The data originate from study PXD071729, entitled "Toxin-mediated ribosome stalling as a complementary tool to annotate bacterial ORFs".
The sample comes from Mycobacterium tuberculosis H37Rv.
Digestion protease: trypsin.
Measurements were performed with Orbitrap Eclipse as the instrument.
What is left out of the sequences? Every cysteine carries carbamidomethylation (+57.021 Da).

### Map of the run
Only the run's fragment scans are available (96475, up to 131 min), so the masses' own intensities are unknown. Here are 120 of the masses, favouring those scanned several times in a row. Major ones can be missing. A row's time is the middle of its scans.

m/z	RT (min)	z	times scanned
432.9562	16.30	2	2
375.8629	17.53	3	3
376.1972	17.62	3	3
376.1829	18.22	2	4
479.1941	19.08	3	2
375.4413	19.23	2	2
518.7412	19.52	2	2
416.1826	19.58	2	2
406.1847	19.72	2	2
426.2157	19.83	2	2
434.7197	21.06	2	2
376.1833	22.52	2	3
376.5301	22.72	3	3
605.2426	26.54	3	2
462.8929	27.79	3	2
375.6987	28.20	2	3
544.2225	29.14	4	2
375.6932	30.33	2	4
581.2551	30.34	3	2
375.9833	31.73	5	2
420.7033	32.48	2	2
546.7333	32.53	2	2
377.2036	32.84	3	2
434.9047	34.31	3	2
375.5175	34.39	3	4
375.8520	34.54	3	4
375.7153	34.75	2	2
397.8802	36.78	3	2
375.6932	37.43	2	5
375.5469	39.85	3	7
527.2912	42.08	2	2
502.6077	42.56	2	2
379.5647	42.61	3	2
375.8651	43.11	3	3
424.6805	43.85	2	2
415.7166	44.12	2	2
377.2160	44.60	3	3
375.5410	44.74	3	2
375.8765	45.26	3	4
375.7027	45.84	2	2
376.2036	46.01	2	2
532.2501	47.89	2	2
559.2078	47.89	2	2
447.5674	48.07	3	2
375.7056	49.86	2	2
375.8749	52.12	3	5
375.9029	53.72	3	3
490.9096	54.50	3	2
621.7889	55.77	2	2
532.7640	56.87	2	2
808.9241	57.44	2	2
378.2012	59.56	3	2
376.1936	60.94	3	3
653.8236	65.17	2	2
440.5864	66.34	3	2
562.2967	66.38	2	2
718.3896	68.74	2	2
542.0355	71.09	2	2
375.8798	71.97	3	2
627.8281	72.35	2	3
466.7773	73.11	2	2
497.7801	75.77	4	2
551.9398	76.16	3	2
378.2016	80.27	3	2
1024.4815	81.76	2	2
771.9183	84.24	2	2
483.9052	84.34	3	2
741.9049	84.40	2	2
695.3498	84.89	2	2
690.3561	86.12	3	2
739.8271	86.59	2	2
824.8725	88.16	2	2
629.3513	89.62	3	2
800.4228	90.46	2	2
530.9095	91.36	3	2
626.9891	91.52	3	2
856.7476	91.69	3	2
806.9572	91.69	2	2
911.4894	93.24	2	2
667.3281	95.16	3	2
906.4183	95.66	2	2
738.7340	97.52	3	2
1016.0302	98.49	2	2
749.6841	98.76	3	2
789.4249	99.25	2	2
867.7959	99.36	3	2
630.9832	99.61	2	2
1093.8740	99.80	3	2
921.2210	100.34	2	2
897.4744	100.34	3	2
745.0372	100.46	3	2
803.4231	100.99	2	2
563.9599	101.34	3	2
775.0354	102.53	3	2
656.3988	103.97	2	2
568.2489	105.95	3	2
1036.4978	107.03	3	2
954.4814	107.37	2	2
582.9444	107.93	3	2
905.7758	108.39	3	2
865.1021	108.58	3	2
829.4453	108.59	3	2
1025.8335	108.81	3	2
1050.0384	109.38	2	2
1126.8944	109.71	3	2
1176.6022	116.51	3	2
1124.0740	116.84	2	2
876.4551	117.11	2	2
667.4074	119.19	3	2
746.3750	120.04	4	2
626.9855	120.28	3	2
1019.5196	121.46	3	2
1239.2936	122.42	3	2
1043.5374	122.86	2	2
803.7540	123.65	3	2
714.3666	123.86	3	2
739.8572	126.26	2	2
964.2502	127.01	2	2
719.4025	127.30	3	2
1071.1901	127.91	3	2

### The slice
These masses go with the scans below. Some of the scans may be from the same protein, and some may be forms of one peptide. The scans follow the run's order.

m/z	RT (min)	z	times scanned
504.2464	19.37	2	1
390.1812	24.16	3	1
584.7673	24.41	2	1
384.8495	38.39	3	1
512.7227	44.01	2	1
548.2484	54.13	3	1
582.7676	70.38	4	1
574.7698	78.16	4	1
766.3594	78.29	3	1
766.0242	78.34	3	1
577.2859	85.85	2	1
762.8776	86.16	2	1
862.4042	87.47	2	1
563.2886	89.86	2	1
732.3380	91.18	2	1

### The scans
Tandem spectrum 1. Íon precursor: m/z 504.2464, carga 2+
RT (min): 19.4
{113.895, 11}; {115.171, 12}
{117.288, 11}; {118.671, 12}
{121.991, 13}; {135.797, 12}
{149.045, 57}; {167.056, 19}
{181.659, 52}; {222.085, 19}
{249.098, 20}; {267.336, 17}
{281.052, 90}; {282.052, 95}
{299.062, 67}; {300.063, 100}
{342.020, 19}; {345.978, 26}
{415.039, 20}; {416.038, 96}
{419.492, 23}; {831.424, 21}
Fragment assignments: none made
Proposed peptides: no reliable match

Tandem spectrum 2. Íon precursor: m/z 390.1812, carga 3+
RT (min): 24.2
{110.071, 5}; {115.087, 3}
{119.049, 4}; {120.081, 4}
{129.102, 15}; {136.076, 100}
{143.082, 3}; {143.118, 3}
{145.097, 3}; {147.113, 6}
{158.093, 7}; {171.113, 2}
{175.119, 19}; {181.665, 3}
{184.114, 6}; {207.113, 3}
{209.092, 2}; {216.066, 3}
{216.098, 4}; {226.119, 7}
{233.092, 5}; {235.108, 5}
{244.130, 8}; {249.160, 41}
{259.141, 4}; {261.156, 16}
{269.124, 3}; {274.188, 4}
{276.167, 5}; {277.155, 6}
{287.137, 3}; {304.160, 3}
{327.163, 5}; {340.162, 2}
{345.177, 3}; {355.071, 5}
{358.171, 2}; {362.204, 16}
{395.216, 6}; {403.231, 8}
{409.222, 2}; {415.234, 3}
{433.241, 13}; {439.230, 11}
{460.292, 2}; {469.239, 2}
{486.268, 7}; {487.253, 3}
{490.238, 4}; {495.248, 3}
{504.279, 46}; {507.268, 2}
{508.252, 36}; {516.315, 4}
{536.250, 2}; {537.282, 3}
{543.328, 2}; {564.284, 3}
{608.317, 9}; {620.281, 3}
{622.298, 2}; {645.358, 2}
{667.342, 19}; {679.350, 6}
Fragment assignments: 175.119 [y1 +R], 274.188 [y2 +V], 403.231 [y3 +E], 620.281 [y5 +GC], 158.093 [y1-NH3]
Proposed peptides:
1. KICM(+15.99)GCEVR, probability 0.90
Source protein: Transcriptional regulator WhiB2 (whiB2, O53353)
Likely co-fragmented peptide: LYAATNK [z=2] - 147.113 [y1], 261.156 [y2], 277.155 [b2], 362.204 [y3], 433.241 [y4], 504.279 [y5], 667.342 [y6]

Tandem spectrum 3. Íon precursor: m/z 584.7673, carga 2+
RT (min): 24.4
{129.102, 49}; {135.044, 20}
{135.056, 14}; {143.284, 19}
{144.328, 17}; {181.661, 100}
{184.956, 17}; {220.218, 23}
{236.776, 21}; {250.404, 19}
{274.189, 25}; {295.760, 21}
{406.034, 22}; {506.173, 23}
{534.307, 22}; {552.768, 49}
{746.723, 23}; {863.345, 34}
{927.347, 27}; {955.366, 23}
Fragment assignments: 274.189 [y2 +VR], 927.347 [y7], 863.345 [y7-CH4SO], 552.768 [prec-CH4SO²⁺]
Proposed peptides:
1. KICM(+15.99)GCEVR, probability 0.90
Source protein: Transcriptional regulator WhiB2 (whiB2, O53353)

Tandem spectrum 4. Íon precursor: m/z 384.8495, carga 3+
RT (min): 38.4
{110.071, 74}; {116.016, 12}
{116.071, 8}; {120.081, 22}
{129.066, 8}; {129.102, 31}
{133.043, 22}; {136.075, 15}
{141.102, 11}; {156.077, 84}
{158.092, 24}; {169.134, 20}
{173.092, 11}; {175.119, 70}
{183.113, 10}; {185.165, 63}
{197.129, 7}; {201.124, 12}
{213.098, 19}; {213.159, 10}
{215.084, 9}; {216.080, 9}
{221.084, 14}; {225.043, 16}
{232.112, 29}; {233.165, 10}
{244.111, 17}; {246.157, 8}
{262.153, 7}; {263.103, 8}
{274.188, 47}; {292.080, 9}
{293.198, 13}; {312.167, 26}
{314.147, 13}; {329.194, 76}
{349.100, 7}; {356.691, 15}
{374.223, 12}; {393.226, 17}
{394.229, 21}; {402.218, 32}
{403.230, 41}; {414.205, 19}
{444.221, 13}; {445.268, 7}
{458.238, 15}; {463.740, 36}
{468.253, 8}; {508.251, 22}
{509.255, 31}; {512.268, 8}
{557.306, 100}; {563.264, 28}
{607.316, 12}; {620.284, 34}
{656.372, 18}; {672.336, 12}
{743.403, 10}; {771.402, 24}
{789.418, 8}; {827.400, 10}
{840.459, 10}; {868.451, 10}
Against scan 2, the neutral mass is about 16.00 Da lighter. Recurring here: scan 2's y1, y2, y3 and y5.
Fragment assignments: 175.119 [y1 +R], 274.188 [y2 +V], 403.230 [y3 +E], 563.264 [y4 +C], 620.284 [y5 +G], 402.218 [b3 +KIC], 158.092 [y1-NH3], 374.223 [a3], 349.100 [int(CMG)], 133.043 [imm. C(cam)]
Proposed peptides:
1. KICMGCEVR, probability 0.99
Source protein: Transcriptional regulator WhiB2 (whiB2, O53353)
Likely co-fragmented peptide: LVVEPGR [z=2] - 213.159 [b2], 329.194 [y3], 458.238 [y4], 557.306 [y5], 656.372 [y6]

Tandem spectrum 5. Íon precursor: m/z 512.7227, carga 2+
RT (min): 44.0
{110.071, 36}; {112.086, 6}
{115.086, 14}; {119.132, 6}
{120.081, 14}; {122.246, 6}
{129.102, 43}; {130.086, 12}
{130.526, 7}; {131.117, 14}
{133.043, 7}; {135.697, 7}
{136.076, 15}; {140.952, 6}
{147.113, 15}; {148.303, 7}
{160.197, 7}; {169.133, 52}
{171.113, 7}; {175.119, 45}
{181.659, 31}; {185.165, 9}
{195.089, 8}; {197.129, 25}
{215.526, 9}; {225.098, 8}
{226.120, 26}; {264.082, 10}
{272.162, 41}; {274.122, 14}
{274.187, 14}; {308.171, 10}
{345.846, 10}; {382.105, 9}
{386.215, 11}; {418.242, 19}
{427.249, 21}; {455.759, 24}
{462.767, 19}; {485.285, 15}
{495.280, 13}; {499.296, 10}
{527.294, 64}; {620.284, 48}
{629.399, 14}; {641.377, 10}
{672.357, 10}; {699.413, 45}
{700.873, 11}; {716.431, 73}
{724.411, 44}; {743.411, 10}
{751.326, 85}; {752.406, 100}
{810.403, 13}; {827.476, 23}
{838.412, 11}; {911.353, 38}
Relative to scan 4, the neutral mass is about 128.10 Da lighter. The peaks in common include that scan's y1, y2 and y5. Moved by the same mass: that scan's b3 to 274.122 (b2 here).
Fragment assignments: 175.119 [y1 +R], 274.187 [y2 +V], 620.284 [y5 +GCE], 751.326 [y6 +M], 911.353 [y7 +C], 274.122 [b2 +IC], 112.086 [imm. R-NH3], 133.043 [imm. C(cam)]
Proposed peptides:
1. ICMGCEVR, probability 0.99
Source protein: Transcriptional regulator WhiB2 (whiB2, O53353)
Likely co-fragmented peptide: TPQTLVGGPR [z=2] - 386.215 [y4], 485.285 [y5], 699.413 [y7], 827.476 [y8]

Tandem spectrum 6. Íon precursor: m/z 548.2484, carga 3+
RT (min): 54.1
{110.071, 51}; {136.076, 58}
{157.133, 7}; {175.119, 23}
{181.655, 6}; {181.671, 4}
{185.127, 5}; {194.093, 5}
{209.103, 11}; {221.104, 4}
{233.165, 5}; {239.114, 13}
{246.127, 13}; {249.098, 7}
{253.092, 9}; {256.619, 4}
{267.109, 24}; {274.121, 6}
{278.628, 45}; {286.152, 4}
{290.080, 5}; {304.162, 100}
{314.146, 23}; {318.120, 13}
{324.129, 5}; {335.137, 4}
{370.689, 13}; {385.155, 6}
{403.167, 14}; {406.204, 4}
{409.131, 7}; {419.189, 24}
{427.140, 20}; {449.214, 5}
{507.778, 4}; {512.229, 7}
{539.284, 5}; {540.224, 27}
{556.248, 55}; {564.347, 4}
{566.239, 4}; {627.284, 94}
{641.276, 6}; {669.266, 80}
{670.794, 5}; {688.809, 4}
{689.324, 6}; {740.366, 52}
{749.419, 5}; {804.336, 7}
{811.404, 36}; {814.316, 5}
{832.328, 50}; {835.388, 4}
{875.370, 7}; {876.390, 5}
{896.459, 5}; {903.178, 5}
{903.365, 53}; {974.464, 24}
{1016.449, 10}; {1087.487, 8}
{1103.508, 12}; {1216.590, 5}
Fragment assignments: 175.119 [y1 +R], 304.162 [y2 +E], 419.189 [y3 +D], 556.248 [y4 +H], 278.628 [y4²⁺], 627.284 [y5 +A], 314.146 [y5²⁺], 740.366 [y6 +L], 370.689 [y6²⁺], 811.404 [y7 +A], 406.204 [y7²⁺], 974.464 [y8 +Y], 1103.508 [y9 +E], 1216.590 [y10 +L], 688.809 [y11²⁺ +C], 267.109 [b2 +HE], 427.140 [b3 +C], 540.224 [b4 +L], 669.266 [b5 +E], 335.137 [b5²⁺], 832.328 [b6 +Y], 903.365 [b7 +A], 1016.449 [b8 +L], 1087.487 [b9 +A], 286.152 [y2-H2O], 249.098 [b2-H2O], 409.131 [b3-H2O], 814.316 [b6-H2O], 239.114 [a2], 512.229 [a4], 641.276 [a5], 804.336 [a6], 875.370 [a7], 157.133 [int(AL-CO)], 185.127 [int(AL)], 209.103 [int(AH)], 246.127 [int(CL-CO)], 253.092 [int(HD)], 274.121 [int(CL)], 290.080 [int(EC)], 324.129 [int(AHD)], 385.155 [int(ECL-H2O)], 403.167 [int(ECL)], 110.071 [imm. H], 136.076 [imm. Y]
Proposed peptides:
1. HECLEYALAHDER, probability 0.99
Source protein: Transcriptional regulator WhiB2 (whiB2, O53353)

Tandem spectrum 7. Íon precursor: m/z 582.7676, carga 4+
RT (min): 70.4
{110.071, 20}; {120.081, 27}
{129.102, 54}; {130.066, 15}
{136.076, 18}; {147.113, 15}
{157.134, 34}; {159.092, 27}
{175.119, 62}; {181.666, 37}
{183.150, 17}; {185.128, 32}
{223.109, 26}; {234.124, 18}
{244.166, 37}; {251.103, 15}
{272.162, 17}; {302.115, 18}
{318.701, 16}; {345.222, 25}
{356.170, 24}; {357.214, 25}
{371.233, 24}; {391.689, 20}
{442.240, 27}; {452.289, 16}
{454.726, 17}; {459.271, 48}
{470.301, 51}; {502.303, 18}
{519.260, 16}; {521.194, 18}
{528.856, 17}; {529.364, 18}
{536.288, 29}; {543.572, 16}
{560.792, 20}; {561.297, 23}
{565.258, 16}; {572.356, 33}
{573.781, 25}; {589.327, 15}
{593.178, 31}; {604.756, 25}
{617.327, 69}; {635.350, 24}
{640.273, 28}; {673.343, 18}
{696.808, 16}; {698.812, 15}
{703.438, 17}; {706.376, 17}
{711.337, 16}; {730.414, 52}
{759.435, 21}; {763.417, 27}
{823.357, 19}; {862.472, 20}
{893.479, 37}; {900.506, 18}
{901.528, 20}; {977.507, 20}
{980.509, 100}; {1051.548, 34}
Fragment assignments: 175.119 [y1 +R], 536.288 [y4 +PYT], 673.343 [y5 +H], 604.756 [y9²⁺], 640.273 [y10²⁺ +A], 696.808 [y11²⁺ +L], 823.357 [b8], 560.792 [b11²⁺ +LLA], 519.260 [y4-NH3], 110.071 [imm. H], 136.076 [imm. Y], 159.092 [imm. W], 561.297 [b11²⁺ iso1]
Proposed peptides:
1. GAPHTAQCLLASDW(+31.99)DHPYTR, probability 0.35
2. none of these, probability 0.65
Source protein: Probable glycine dehydrogenase (decarboxylating) (gcvP, P9WN53), if the peptide is right

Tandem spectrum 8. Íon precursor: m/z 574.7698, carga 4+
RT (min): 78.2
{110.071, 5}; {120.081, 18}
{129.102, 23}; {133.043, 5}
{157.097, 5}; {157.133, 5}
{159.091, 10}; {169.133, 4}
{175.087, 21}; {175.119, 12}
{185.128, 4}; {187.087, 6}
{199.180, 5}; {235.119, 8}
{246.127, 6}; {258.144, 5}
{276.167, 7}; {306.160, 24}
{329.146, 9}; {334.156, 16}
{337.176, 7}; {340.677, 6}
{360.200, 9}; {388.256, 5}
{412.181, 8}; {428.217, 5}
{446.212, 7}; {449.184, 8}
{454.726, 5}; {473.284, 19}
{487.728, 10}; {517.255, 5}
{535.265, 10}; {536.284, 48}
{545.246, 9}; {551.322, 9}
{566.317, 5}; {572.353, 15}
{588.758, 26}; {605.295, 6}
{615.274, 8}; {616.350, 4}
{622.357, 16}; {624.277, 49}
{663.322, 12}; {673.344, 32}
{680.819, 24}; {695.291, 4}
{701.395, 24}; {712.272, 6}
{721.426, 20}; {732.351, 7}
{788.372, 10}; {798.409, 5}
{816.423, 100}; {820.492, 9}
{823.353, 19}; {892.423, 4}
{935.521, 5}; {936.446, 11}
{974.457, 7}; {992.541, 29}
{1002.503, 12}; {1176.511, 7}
Fragment assignments: 175.119 [y1 +R], 276.167 [y2 +T], 536.284 [y4 +PY], 673.344 [y5 +H], 337.176 [y5²⁺], 788.372 [y6 +D], 974.457 [y7 +W], 487.728 [y7²⁺], 545.246 [y8²⁺ +D], 1176.511 [y9 +S], 588.758 [y9²⁺], 624.277 [y10²⁺ +A], 680.819 [y11²⁺ +L], 535.265 [b6], 663.322 [b7 +Q], 823.353 [b8 +C], 412.181 [b8²⁺], 936.446 [b9 +L], 615.274 [y10-H2O²⁺], 446.212 [b5-H2O], 517.255 [b6-H2O], 157.133 [int(LA-CO)], 185.128 [int(LA)], 235.119 [int(PH)], 695.291 [int(PHTAQC)], 110.071 [imm. H], 133.043 [imm. C(cam)], 159.091 [imm. W]
Proposed peptides:
1. GAPHTAQCLLASDWDHPYTR, probability 0.99
Source protein: Probable glycine dehydrogenase (decarboxylating) (gcvP, P9WN53)

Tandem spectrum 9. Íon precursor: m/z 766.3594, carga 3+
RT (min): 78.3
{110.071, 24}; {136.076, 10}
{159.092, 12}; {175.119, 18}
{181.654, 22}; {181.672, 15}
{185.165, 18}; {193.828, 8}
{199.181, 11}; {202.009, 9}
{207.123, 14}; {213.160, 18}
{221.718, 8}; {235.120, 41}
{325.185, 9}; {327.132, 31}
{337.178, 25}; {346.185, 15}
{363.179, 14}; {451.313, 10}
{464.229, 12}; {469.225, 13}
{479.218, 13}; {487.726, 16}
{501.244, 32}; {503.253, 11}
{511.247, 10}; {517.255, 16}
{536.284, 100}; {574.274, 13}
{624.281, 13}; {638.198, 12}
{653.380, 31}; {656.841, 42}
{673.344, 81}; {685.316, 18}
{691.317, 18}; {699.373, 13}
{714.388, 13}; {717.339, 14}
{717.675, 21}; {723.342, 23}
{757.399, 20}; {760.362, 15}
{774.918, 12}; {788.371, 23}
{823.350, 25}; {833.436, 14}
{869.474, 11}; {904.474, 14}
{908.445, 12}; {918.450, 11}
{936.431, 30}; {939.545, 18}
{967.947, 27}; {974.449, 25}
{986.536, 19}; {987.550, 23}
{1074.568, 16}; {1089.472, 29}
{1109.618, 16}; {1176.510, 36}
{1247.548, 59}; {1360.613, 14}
Fragment assignments: 175.119 [y1 +R], 536.284 [y4 +PYT], 673.344 [y5 +H], 337.178 [y5²⁺], 788.371 [y6 +D], 974.449 [y7 +W], 487.726 [y7²⁺], 1089.472 [y8 +D], 1176.510 [y9 +S], 1247.548 [y10 +A], 624.281 [y10²⁺], 1360.613 [y11 +L], 723.342 [y18³⁺], 363.179 [b4], 464.229 [b5 +T], 823.350 [b8 +AQC], 936.431 [b9 +L], 479.218 [y7-NH3²⁺], 517.255 [b6-H2O], 908.445 [a9], 760.362 [prec-NH3³⁺], 207.123 [int(PH-CO)], 235.120 [int(PH)], 110.071 [imm. H], 136.076 [imm. Y], 159.092 [imm. W]
Proposed peptides:
1. GAPHTAQCLLASDWDHPYTR picked at isotope +1, probability 0.99
Source protein: Probable glycine dehydrogenase (decarboxylating) (gcvP, P9WN53)

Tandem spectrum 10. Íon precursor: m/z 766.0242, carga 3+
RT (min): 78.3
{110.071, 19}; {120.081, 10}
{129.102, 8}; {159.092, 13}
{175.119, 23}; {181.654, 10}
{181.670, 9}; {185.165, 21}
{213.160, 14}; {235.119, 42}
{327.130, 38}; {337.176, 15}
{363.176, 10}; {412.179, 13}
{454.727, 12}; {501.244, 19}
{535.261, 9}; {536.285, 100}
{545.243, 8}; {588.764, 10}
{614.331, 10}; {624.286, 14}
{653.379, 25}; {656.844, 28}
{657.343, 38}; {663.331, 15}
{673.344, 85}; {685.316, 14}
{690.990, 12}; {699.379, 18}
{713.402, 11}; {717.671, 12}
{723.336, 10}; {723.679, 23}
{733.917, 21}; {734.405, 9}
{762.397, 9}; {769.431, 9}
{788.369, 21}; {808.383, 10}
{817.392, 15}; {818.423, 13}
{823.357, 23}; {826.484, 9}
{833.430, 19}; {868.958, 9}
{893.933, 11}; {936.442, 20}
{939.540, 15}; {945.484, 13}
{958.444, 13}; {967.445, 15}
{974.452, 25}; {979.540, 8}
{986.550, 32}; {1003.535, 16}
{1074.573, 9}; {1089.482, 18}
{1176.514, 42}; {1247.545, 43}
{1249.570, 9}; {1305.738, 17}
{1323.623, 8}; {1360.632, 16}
Same neutral mass as scan 8, at another charge and at about the same time. Shared peaks include that scan's y5, y5²⁺, y6, y7, y8²⁺, y9, y9²⁺ and y10²⁺.
Fragment assignments: 175.119 [y1 +R], 536.285 [y4 +PYT], 673.344 [y5 +H], 337.176 [y5²⁺], 788.369 [y6 +D], 974.452 [y7 +W], 1089.482 [y8 +D], 545.243 [y8²⁺], 1176.514 [y9 +S], 588.764 [y9²⁺], 1247.545 [y10 +A], 624.286 [y10²⁺], 1360.632 [y11 +L], 967.445 [y16²⁺], 690.990 [y17³⁺ +H], 723.336 [y18³⁺ +P], 363.176 [b4], 535.261 [b6 +TA], 663.331 [b7 +Q], 823.357 [b8 +C], 412.179 [b8²⁺], 936.442 [b9 +L], 808.383 [y13-H2O²⁺], 958.444 [y16-H2O²⁺], 235.119 [int(PH)], 110.071 [imm. H], 159.092 [imm. W]
Proposed peptides:
1. GAPHTAQCLLASDWDHPYTR, probability 0.99
Source protein: Probable glycine dehydrogenase (decarboxylating) (gcvP, P9WN53)

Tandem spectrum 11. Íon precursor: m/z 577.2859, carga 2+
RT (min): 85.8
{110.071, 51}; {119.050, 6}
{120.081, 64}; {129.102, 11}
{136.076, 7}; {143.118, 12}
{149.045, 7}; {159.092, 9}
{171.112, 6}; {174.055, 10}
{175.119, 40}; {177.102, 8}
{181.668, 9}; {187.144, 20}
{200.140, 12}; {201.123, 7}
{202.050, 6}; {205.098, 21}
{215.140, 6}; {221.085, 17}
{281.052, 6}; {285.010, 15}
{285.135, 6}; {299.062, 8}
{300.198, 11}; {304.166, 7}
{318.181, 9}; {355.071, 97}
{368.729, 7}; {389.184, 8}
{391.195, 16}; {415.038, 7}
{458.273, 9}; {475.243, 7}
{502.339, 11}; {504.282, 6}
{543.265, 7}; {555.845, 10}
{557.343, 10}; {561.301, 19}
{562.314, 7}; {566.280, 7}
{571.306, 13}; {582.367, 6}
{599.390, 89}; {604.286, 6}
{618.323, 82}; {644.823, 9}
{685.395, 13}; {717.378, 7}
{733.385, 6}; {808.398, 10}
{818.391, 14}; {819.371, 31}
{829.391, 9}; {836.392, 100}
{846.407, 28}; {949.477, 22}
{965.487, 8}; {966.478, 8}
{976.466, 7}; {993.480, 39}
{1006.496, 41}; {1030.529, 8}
Fragment assignments: 175.119 [y1 +R], 304.166 [y2 +E], 391.195 [y3 +S], 504.282 [y4 +L], 561.301 [y5 +G], 618.323 [y6 +G], 836.392 [y7 +W(+31.99)], 949.477 [y8 +I], 475.243 [y8²⁺], 1006.496 [y9 +G], 205.098 [b2 +FG], 318.181 [b3 +I], 819.371 [y7-NH3], 177.102 [a2], 143.118 [int(GI-CO)], 171.112 [int(GI)], 201.123 [int(LS)], 389.184 [int(GIW(+31.99))], 120.081 [imm. F], 159.092 [imm. W]
Proposed peptides:
1. FGIW(+31.99)GGLSER, probability 0.90
Source protein: Transcriptional regulator WhiB2 (whiB2, O53353)

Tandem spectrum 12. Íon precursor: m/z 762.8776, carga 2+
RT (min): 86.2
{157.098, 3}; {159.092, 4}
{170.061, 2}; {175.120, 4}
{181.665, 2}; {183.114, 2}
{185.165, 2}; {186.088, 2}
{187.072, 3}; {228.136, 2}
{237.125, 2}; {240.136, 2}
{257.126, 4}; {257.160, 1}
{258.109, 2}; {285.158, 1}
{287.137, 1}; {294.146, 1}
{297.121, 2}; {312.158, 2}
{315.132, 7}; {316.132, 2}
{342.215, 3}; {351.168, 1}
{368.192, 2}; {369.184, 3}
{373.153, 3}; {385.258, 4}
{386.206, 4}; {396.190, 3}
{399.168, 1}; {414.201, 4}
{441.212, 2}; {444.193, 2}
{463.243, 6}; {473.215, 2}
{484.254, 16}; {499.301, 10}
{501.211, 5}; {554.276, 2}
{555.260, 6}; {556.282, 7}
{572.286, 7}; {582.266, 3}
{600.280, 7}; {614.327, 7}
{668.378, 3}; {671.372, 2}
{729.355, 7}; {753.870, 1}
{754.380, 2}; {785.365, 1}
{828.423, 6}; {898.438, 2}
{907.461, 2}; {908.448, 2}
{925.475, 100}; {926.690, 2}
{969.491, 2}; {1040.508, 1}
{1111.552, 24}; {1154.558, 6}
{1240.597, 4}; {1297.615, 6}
Fragment assignments: 175.120 [y1 +R], 385.258 [y3 +PL], 499.301 [y4 +N], 614.327 [y5 +D], 729.355 [y6 +D], 828.423 [y7 +V], 925.475 [y8 +P], 463.243 [y8²⁺], 1111.552 [y9 +W], 556.282 [y9²⁺], 1240.597 [y10 +E], 1297.615 [y11 +G], 157.098 [b2 +VG], 228.136 [b3 +A], 285.158 [b4 +G], 414.201 [b5 +E], 600.280 [b6 +W], 907.461 [y8-H2O], 908.448 [y8-NH3], 396.190 [b5-H2O], 582.266 [b6-H2O], 257.160 [a4], 386.206 [a5], 572.286 [a6], 753.870 [prec-H2O²⁺], 186.088 [int(GAG)], 187.072 [int(GE)], 258.109 [int(AGE)], 312.158 [int(PVD)], 315.132 [int(GAGE)], 316.132 [int(EW)], 373.153 [int(GEW)], 159.092 [imm. W]
Proposed peptides:
1. VGAGEWPVDDNPLR, probability 0.99
Source protein: Probable glycine dehydrogenase (decarboxylating) (gcvP, P9WN53)
Likely co-fragmented peptide: GAAGIGGAALWDPPDR [z=2] - 257.126 [b4], 484.254 [b7], 785.365 [y6], 1154.558 [y11]

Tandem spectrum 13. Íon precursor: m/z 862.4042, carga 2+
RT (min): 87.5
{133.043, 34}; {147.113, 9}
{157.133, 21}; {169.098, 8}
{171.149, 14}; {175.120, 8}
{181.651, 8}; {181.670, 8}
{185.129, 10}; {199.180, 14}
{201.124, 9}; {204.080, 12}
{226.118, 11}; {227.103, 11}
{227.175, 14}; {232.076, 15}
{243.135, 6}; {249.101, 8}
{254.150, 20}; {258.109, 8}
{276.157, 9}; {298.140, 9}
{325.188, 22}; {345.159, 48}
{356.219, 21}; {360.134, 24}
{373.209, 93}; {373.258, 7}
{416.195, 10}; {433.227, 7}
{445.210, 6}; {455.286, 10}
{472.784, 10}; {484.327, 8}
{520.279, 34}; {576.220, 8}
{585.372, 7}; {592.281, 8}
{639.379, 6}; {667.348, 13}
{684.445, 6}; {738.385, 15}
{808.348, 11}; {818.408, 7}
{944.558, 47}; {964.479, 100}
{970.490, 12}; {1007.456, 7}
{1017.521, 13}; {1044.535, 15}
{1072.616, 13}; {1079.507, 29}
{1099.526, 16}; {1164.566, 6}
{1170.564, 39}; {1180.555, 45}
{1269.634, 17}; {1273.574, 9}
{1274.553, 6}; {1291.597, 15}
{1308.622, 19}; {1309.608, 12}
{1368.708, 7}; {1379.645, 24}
Fragment assignments: 147.113 [y1 +K], 276.157 [y2 +E], 373.209 [y3 +P], 520.279 [y4 +F], 667.348 [y5 +F], 738.385 [y6 +A], 964.479 [y8 +PE], 1079.507 [y9 +D], 1180.555 [y10 +T], 1308.622 [y11 +Q], 1379.645 [y12 +A], 185.129 [b2 +AL], 345.159 [b3 +C], 416.195 [b4 +A], 1291.597 [y11-NH3], 157.133 [a2], 204.080 [int(CA-CO)], 227.103 [int(PE)], 232.076 [int(CA)], 298.140 [int(PEA)], 360.134 [int(CAQ)], 445.210 [int(PEAF)], 592.281 [int(PEAFF)], 133.043 [imm. C(cam)]
Proposed peptides:
1. ALCAQTDPEAFFPEK, probability 0.99
Source protein: Transcriptional regulator WhiB2 (whiB2, O53353)

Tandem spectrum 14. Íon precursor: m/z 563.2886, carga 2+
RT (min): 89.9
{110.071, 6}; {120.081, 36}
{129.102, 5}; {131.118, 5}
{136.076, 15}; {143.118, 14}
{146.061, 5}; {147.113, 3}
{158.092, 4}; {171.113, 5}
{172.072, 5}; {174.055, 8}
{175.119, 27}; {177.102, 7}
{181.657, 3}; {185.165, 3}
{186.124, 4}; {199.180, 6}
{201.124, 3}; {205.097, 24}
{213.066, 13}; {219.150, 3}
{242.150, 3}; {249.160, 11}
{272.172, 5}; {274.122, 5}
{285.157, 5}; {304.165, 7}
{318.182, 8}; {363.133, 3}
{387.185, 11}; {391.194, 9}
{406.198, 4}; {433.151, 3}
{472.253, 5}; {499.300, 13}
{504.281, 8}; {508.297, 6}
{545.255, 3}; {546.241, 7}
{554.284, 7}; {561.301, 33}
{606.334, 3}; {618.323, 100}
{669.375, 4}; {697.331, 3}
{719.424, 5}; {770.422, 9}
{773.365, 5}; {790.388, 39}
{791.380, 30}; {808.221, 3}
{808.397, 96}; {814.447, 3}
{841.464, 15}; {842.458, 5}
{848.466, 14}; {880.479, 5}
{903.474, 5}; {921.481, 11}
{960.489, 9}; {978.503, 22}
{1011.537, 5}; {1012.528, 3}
Against scan 11, this peptide measures about 27.99 Da lighter. Recurring here: that scan's b2, b3, y1, y2, y3, y4, y5 and y6. Moved by the same mass: that scan's y7 to 808.397, y8 to 921.481, y9 to 978.503.
Fragment assignments: 175.119 [y1 +R], 304.165 [y2 +E], 391.194 [y3 +S], 504.281 [y4 +L], 561.301 [y5 +G], 618.323 [y6 +G], 808.397 [y7 +W(+3.99)], 921.481 [y8 +I], 978.503 [y9 +G], 205.097 [b2 +FG], 318.182 [b3 +I], 158.092 [y1-NH3], 790.388 [y7-H2O], 903.474 [y8-H2O], 960.489 [y9-H2O], 177.102 [a2], 554.284 [prec-H2O²⁺], 143.118 [int(GI-CO)], 171.113 [int(GI)], 201.124 [int(LS)], 120.081 [imm. F]
Proposed peptides:
1. FGIW(+3.99)GGLSER, probability 0.90
Source protein: Transcriptional regulator WhiB2 (whiB2, O53353)

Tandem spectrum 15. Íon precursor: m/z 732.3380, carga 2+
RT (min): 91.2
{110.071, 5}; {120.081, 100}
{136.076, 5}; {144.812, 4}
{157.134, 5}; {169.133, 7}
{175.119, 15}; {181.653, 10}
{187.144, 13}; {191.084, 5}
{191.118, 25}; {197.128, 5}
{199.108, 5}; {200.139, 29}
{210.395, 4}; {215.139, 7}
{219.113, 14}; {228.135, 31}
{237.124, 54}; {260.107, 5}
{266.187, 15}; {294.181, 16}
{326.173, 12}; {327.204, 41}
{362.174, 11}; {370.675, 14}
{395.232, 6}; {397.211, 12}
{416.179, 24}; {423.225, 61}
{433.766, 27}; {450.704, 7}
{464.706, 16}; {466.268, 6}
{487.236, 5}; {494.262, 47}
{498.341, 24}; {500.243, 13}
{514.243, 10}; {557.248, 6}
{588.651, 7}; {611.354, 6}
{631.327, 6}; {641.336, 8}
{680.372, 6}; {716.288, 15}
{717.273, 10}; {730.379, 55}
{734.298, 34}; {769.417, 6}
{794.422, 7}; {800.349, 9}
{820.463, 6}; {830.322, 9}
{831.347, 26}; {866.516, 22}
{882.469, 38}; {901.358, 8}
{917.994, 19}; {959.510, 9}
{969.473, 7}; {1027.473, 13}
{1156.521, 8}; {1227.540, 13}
Fragment assignments: 237.124 [y2 +FA], 730.379 [y7], 228.135 [b2 +NL], 327.204 [b3 +V], 487.236 [b4 +C], 734.298 [b6 +SC], 831.347 [b7 +P], 1027.473 [b9 +PV], 1156.521 [b10 +E], 219.113 [y2-H2O], 716.288 [b6-H2O], 717.273 [b6-NH3], 200.139 [a2], 169.133 [int(PV-CO)], 197.128 [int(PV)], 260.107 [int(VC)], 294.181 [int(PPV)], 326.173 [int(PVE)], 397.211 [int(PVEA)], 423.225 [int(PPVE)], 494.262 [int(PPVEA)], 641.336 [int(PPVEAF)], 120.081 [imm. F]
Proposed peptides:
1. NLVCSCPPVEAFA, probability 0.99
Source protein: Probable glycine dehydrogenase (decarboxylating) (gcvP, P9WN53)

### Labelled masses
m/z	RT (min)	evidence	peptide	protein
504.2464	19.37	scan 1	unknown	-
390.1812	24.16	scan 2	KICM(+15.99)GCEVR	whiB2
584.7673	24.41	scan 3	KICM(+15.99)GCEVR	whiB2
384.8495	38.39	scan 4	KICMGCEVR	whiB2
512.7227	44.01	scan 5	ICMGCEVR	whiB2
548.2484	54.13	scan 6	HECLEYALAHDER	whiB2
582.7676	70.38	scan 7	GAPHTAQCLLASDW(+31.99)DHPYTR (only a guess)	gcvP, if the peptide is right
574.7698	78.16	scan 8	GAPHTAQCLLASDWDHPYTR	gcvP
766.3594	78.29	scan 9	GAPHTAQCLLASDWDHPYTR picked at isotope +1	gcvP
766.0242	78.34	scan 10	GAPHTAQCLLASDWDHPYTR	gcvP
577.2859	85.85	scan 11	FGIW(+31.99)GGLSER	whiB2
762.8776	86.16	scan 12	VGAGEWPVDDNPLR	gcvP
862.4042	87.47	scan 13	ALCAQTDPEAFFPEK	whiB2
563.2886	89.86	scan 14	FGIW(+3.99)GGLSER	whiB2
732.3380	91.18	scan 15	NLVCSCPPVEAFA	gcvP

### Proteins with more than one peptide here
- Scans 2, 3, 4, 5, 6, 11, 13 and 14: 5 peptides of Transcriptional regulator WhiB2 (whiB2, O53353). These scans cover residues 25-39 and 48-79 of its 89 residues.
- Scans 8, 9, 10, 12 and 15: 3 peptides of Probable glycine dehydrogenase (decarboxylating) (gcvP, P9WN53). These scans cover residues 866-899 and 929-941 of its 941 residues. Scan 7 may belong here too.